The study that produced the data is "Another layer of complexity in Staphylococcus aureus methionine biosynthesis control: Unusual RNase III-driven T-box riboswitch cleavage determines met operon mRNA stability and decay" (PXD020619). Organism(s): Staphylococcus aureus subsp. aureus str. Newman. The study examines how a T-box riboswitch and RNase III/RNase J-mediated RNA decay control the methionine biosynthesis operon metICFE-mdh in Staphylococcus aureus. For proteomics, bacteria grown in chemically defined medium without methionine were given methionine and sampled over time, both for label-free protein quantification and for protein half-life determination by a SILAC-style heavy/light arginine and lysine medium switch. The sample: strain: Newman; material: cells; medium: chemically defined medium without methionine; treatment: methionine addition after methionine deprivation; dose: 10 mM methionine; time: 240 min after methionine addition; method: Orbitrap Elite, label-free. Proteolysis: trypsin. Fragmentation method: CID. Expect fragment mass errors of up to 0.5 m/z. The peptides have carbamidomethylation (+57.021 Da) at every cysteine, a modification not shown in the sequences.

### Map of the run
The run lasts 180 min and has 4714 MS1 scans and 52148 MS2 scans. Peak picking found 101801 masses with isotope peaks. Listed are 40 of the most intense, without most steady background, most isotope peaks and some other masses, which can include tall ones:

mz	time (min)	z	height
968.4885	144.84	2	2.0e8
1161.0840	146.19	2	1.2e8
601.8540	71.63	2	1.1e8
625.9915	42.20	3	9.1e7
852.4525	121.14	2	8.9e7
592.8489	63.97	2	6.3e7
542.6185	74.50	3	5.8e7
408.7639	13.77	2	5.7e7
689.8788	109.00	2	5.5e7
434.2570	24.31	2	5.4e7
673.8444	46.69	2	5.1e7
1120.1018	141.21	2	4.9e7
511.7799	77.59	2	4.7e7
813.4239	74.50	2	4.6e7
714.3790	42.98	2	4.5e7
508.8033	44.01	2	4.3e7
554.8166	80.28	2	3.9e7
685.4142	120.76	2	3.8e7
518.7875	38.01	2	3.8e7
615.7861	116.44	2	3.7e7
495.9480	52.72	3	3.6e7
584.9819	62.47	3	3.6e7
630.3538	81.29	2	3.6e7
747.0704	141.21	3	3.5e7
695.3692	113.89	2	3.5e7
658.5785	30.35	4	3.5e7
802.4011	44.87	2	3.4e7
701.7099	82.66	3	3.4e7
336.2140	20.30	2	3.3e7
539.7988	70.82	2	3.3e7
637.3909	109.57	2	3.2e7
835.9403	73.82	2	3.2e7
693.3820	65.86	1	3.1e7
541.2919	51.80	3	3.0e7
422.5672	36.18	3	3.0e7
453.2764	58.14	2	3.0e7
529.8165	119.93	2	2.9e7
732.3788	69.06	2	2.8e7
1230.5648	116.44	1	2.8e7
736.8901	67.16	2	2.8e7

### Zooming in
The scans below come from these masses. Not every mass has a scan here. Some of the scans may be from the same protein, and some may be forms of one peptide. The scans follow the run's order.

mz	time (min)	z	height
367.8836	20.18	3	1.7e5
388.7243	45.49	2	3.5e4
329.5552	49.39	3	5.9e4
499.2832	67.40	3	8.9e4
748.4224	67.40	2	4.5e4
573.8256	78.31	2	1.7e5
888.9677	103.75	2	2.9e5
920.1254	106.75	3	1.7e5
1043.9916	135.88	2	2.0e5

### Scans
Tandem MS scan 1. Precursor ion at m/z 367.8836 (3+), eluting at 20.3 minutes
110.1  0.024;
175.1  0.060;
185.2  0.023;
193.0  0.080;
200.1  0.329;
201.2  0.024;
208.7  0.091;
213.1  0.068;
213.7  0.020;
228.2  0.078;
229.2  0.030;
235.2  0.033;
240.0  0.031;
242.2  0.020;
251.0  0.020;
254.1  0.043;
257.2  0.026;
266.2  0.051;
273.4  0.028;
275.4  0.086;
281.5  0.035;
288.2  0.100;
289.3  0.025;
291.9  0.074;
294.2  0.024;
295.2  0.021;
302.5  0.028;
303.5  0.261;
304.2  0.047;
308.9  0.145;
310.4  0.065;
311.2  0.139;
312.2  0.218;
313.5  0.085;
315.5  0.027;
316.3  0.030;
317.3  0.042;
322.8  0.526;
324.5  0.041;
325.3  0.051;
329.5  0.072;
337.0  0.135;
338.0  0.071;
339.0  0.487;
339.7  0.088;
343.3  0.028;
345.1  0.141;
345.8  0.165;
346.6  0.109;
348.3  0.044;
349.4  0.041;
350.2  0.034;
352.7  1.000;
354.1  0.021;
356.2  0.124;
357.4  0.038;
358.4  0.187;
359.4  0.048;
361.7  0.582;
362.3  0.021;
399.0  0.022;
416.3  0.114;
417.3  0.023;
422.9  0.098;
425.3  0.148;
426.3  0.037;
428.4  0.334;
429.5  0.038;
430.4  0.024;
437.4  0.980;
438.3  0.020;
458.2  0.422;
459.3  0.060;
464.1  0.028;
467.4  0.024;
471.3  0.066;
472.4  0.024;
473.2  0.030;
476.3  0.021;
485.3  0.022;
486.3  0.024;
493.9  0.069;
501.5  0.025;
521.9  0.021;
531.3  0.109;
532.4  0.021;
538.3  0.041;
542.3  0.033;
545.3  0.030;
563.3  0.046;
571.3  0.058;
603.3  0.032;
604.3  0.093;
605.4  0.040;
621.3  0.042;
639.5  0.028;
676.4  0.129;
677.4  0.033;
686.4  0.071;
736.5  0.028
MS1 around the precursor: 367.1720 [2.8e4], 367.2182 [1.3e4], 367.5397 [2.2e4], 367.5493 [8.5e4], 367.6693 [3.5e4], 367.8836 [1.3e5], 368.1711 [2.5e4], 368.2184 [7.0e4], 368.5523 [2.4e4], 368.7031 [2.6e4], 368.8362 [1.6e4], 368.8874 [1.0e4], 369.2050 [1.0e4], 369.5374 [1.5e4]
Peptide call: RSVDLDKIR
Posterior probability: 0.99
Other contenders: none
From: Uncharacterized protein (NWMN_0946, A0A0H3KC30)
Labelled peaks: y1 175.1, y3^2 208.7, y2 288.2, y5^2 322.8, b3 343.3, y3 416.3, y3 13C 417.3, b4 458.2, b4 13C 459.3, y4 531.3, y4 13C 532.4, b5 571.3, b6 686.4

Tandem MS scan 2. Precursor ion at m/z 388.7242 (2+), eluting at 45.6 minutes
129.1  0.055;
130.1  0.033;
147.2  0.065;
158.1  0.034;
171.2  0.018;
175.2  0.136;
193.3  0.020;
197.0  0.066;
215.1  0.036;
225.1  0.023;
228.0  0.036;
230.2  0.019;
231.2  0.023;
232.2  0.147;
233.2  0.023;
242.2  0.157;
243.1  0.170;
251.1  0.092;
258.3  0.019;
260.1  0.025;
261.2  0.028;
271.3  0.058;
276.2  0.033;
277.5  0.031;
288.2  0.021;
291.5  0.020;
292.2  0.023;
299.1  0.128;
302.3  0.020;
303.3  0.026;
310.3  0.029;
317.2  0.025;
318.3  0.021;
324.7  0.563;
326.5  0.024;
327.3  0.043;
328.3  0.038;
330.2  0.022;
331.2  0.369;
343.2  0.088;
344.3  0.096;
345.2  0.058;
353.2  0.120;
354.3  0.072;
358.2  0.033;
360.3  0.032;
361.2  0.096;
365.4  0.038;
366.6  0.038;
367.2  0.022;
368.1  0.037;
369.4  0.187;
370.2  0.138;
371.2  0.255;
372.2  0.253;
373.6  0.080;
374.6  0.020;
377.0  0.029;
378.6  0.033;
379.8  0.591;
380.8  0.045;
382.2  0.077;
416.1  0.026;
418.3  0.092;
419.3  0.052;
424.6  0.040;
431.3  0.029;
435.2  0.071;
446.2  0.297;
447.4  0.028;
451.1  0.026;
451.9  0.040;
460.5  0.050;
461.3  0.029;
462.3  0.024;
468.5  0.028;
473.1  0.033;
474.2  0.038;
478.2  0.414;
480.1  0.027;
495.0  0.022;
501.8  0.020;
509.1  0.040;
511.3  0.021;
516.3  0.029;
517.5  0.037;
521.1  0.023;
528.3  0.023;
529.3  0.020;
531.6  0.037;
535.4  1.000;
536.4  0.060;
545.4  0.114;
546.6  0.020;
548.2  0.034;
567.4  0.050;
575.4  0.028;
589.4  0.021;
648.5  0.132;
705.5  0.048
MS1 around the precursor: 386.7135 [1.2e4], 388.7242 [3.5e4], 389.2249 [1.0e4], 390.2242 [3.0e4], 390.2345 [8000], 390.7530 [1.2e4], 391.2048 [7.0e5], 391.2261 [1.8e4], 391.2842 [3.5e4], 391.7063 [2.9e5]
Peptide call: AGLGFVGR
Posterior probability: 0.99
Other contenders: none
From: Epoxyqueuosine reductase (queG, A0A0H3K983)
Labelled peaks: b2 129.1, y1-17 158.1, y1 175.2, y2 232.2, b3 242.2, b4 299.1, y6^2 324.7, y3 331.2, y7^2 353.2, precursor-18^2 379.8, a5 418.3, b5 446.2, b5 13C 447.4, y4 478.2, y5 535.4, y5 13C 536.4, b6 545.4, b6 13C 546.6, y6 648.5, y7 705.5

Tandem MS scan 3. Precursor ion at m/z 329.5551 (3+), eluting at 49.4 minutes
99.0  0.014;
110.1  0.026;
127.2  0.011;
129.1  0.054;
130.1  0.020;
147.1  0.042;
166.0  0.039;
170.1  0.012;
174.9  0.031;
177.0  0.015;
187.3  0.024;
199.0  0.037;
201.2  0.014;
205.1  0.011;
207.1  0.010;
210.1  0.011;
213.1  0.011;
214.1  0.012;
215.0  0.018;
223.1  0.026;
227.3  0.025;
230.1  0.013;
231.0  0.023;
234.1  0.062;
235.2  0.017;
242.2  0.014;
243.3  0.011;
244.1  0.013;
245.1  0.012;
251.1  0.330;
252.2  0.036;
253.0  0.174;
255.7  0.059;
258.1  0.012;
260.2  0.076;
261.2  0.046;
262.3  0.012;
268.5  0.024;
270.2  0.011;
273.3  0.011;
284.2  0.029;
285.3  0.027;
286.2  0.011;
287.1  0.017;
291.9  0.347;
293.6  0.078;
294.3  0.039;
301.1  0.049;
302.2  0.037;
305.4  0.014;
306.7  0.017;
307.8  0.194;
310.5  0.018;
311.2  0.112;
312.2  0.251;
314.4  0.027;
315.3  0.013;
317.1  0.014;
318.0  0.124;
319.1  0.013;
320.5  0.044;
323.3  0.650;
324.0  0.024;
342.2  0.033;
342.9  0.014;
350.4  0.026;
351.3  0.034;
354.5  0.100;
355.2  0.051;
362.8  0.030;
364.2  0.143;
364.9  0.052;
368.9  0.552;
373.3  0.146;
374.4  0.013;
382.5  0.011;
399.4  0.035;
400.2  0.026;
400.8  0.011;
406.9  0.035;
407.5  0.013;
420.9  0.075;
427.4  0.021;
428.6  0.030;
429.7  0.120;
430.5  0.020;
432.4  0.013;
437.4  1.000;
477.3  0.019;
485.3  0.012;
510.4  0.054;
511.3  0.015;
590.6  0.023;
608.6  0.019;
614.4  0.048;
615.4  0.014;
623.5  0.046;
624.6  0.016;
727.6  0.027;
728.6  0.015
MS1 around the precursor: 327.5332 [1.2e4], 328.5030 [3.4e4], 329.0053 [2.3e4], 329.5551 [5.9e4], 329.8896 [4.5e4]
Peptide call: IHLLHLLK
Posterior probability: 0.99
Other contenders: none
From: Uncharacterized protein (NWMN_1653, A0A0H3KDD9)
Labelled peaks: imm. H 110.1, y1 147.1, a2 223.1, b2 251.1, y4^2 255.7, y2 260.2, y7^3 291.9, b5^2 307.8, y5^2 312.2, b3 or b6^2 364.2, y6^2 368.9, y3 373.3, y3 13C 374.4, y7^2 437.4, y4 510.4, y4 13C 511.3, b5 614.4, b5 13C 615.4, y5 623.5, y5 13C 624.6, b6 727.6, b6 13C 728.6

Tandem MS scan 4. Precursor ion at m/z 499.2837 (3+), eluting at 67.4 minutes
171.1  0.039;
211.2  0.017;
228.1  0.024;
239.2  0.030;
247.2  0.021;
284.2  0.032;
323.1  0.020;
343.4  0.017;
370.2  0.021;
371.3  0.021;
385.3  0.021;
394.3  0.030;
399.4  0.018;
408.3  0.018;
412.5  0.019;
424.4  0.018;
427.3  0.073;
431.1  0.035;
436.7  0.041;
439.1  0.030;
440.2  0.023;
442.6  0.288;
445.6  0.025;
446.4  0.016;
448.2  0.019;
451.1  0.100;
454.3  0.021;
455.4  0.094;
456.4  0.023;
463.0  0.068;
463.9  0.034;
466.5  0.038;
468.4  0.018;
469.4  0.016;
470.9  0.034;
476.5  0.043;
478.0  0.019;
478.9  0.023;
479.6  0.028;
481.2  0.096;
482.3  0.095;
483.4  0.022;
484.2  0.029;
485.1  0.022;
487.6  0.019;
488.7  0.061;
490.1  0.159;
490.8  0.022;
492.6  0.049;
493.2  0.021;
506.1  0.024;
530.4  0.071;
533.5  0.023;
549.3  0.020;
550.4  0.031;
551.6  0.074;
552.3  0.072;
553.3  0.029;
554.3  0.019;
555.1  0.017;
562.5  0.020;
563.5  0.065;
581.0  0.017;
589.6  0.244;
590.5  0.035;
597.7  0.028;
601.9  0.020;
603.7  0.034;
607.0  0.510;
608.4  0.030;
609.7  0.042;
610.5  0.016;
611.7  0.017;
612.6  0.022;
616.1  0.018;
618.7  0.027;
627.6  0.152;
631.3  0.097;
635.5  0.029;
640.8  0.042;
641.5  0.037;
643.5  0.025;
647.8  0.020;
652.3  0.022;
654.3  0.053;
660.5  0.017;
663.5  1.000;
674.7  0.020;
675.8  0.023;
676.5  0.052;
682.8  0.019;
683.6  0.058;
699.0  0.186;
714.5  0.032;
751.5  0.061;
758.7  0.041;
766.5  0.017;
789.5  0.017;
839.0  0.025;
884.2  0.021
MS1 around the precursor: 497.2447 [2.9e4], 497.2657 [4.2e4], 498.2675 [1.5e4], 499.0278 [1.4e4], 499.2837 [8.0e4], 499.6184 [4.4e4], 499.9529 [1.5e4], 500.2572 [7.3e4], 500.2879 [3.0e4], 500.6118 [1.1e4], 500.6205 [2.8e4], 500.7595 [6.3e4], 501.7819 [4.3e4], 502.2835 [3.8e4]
Peptide call: VAISQLPTHGFAVR
Posterior probability: 0.99
Other contenders: none
From: Urease accessory protein UreD (ureD, A6QJD4)
Labelled peaks: b2 171.1, b3 284.2, b4 371.3, y8^2 or y12^3 442.6, b5-18 481.2, y9-18^2 490.1, y11^2 607.0, y12^2 663.5, y13^2 699.0

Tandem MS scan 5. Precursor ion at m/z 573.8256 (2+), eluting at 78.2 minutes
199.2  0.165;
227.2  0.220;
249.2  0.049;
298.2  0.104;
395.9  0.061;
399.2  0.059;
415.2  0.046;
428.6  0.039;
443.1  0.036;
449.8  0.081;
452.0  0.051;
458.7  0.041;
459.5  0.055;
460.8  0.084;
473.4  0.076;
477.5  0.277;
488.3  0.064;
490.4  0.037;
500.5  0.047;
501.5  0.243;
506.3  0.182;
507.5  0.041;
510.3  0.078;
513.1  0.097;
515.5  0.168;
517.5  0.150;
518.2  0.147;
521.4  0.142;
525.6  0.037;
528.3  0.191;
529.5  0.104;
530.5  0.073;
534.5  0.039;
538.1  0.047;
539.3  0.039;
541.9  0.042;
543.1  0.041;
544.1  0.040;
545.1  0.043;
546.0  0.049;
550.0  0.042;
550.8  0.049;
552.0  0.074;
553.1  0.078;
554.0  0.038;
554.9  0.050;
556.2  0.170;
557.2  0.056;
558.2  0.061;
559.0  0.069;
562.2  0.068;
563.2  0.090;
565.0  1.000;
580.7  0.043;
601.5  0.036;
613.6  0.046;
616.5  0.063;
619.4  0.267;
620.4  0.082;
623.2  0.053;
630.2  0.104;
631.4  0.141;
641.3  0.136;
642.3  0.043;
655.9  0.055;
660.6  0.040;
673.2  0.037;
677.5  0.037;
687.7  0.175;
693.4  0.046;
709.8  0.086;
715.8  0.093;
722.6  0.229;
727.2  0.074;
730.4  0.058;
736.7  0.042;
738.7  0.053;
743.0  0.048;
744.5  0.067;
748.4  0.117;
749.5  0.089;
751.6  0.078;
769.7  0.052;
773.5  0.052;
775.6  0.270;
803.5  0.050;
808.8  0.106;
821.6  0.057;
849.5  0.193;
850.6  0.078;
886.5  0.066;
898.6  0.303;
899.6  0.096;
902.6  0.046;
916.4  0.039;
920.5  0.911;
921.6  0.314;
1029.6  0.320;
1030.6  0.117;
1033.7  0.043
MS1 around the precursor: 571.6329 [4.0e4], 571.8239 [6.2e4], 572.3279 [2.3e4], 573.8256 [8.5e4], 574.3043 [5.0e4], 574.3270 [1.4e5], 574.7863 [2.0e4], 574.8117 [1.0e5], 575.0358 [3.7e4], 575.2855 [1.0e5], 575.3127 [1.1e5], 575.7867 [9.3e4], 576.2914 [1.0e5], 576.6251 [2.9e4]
Peptide call: IIATEIKEMV
Posterior probability: 0.99
Other contenders: none
From: Pyruvate flavodoxin ferredoxin oxidoreductase, alpha subunit (porA, A0A0H3K8F3)
Labelled peaks: a2 199.2, b2 227.2, y2 249.2, b3 298.2, b4 399.2, b8^2 449.8, y8^2 460.8, y4-18 488.3, y4 506.3, b5-18 510.3, b9^2 515.5, y9^2 517.5, b5 528.3, precursor-18^2 565.0, y5 619.4, y5 13C 620.4, b6 641.3, b6 13C 642.3, y6-18 730.4, y6 748.4, b7-18 751.6, b7 769.7, y7 849.5, y7 13C 850.6, b8 898.6, b8 13C 899.6, y8-18 902.6, y8 920.5, y8 13C 921.6, b9 1029.6, b9 13C 1030.6, y9 1033.7

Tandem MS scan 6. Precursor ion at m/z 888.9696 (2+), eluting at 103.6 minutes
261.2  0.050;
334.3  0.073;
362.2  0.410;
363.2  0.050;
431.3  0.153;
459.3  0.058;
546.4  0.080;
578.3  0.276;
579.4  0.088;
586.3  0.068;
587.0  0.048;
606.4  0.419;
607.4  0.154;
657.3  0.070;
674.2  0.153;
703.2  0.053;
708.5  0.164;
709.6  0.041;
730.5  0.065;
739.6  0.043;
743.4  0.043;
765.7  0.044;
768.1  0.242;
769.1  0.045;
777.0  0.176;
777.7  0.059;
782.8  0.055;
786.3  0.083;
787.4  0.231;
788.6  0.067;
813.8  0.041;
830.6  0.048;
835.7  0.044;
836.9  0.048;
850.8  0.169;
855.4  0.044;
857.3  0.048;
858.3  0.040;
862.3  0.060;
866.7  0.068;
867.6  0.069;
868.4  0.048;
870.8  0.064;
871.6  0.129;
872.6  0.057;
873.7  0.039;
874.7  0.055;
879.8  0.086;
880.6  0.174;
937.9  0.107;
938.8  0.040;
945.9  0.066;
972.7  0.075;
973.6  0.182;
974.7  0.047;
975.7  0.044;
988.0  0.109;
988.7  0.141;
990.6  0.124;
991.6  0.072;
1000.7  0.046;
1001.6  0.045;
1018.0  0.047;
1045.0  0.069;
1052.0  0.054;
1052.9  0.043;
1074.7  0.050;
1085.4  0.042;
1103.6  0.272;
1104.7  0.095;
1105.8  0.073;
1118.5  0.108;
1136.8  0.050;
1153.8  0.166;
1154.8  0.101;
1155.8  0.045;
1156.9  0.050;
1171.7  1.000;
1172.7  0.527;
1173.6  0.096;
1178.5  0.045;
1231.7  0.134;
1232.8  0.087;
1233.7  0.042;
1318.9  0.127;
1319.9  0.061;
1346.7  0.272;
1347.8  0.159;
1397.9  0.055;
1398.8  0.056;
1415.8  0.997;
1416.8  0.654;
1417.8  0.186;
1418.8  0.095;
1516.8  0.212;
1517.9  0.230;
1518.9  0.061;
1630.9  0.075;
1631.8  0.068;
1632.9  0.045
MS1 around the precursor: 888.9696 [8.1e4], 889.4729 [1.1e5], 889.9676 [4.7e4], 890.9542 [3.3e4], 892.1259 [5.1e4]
Peptide call: [-17.0265]-QLHPFPTSVIQDAVNK
Posterior probability: 0.99
Other contenders: none
From: Pyruvate flavodoxin ferredoxin oxidoreductase, alpha subunit (porA, A0A0H3K8F3)
Labelled peaks: y2 261.2, a3 334.3, b3 362.2, b3 13C 363.2, y4 431.3, b4 459.3, y5 546.4, a5 578.3, y11^2 586.3, b5 606.4, b5 13C 607.4, y6-17 657.3, y13^2 708.5, y14-18^2 768.1, y14^2 777.0, b7-17 or y7 787.4, y9 973.6, y9 13C 974.7, b9 990.6, b9 13C 991.6, y10 1074.7, b10 1103.6, b10 13C 1104.7, y11-18 1153.8, y11-18 13C 1154.8, y11 1171.7, y11 13C 1172.7, b11 1231.7, b11 13C 1232.8, b12 1346.7, b12 13C 1347.8, y13-17 1398.8, y13 1415.8, y13 13C 1416.8, b14 1516.8, b14 13C 1517.9, b15 1630.9, b15 13C 1631.8

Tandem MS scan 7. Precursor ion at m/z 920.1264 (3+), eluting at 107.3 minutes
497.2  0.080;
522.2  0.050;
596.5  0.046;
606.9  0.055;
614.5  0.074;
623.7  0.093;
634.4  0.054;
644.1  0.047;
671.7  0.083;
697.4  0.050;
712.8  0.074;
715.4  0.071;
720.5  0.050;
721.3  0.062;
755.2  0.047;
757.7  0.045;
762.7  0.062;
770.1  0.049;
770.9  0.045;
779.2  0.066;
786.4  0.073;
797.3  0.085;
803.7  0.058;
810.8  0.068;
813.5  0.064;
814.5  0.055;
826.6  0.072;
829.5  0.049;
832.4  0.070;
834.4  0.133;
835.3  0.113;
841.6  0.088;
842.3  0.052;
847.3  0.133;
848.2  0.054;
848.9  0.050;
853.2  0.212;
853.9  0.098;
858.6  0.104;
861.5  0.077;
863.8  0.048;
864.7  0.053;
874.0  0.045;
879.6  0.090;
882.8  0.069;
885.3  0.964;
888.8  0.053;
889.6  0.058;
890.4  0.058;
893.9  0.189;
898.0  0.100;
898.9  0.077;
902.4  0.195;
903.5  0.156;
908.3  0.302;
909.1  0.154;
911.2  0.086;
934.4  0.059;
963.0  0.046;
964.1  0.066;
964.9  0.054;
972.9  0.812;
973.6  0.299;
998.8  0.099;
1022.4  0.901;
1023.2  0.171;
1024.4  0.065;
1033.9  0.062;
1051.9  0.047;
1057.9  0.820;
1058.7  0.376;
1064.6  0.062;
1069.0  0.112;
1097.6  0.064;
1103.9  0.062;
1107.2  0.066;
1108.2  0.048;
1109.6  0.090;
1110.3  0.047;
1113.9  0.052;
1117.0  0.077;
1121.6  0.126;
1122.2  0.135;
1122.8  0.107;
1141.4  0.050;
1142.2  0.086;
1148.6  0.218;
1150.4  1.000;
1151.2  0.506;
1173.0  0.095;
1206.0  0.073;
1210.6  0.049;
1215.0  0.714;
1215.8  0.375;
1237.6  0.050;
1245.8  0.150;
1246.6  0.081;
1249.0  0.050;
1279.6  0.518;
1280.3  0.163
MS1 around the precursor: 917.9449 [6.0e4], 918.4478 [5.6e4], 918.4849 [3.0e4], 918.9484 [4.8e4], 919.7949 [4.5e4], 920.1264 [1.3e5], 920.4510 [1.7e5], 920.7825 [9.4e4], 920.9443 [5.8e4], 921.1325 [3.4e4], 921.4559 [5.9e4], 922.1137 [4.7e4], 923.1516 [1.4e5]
Peptide call: no peptide assigned

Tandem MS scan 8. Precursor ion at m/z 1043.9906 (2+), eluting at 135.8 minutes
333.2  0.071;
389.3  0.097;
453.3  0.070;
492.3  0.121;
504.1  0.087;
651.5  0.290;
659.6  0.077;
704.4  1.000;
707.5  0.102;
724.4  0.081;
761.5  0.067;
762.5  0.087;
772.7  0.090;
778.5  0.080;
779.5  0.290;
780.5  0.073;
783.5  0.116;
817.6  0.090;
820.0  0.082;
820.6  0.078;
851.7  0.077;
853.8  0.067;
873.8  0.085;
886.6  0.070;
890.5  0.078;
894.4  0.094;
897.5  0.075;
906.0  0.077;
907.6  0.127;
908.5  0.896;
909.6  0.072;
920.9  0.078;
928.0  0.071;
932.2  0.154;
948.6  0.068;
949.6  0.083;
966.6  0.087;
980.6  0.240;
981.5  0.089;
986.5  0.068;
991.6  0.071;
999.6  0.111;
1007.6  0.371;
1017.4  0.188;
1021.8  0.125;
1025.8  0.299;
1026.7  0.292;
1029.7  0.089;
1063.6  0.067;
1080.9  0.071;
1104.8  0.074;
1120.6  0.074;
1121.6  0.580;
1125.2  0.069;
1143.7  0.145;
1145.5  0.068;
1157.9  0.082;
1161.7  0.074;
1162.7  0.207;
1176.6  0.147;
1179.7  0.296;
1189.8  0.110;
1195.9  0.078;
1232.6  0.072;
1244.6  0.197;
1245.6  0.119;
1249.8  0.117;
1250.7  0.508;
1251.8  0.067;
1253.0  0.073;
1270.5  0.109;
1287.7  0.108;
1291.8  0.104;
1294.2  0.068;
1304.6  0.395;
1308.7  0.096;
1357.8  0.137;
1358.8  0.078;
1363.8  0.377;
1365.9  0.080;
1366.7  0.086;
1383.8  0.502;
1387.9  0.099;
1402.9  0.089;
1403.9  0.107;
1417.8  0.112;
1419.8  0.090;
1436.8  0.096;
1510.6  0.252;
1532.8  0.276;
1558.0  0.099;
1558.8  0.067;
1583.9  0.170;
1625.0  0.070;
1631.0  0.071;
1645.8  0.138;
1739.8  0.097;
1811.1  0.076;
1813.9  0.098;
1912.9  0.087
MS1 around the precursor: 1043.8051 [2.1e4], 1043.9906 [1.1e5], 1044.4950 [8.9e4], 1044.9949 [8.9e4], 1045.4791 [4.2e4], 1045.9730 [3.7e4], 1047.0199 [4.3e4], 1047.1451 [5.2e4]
Peptide call: VNDIIDIQEDDIPDWMR
Posterior probability: 0.99
Other contenders: none
From: Uncharacterized protein (NWMN_0946, A0A0H3KC30)
Labelled peaks: y3 492.3, y5 704.4, b7 783.5, y6 817.6, b8-17 894.4, y9 1176.6, b11 1270.5, y10 1304.6, b12-17 1366.7, b12 1383.8, y11 1417.8, y12 1532.8, y13 1645.8, b16 1912.9

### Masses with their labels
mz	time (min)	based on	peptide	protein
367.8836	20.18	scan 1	RSVDLDKIR	Uncharacterized protein (A0A0H3KC30)
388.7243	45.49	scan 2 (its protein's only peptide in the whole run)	AGLGFVGR	queG (rests on one peptide)
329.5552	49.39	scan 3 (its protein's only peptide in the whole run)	IHLLHLLK	Uncharacterized protein (A0A0H3KDD9) (rests on one peptide)
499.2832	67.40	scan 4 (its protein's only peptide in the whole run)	VAISQLPTHGFAVR	ureD (rests on one peptide)
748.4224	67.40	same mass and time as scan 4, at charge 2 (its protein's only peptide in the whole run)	VAISQLPTHGFAVR	ureD (rests on one peptide)
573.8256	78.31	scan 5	IIATEIKEMV	porA
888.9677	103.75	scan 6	[-17.0265]-QLHPFPTSVIQDAVNK	porA
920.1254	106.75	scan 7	unknown	-
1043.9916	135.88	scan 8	VNDIIDIQEDDIPDWMR	Uncharacterized protein (A0A0H3KC30)

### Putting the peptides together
- Scans 1 and 8: 2 peptides of Uncharacterized protein (NWMN_0946, A0A0H3KC30). These scans cover residues 266-274 and 284-300 of its 431 residues.
- Scans 5 and 6: 2 peptides of Pyruvate flavodoxin ferredoxin oxidoreductase, alpha subunit (porA, A0A0H3K8F3). These scans cover residues 511-526 and 577-586 of its 586 residues.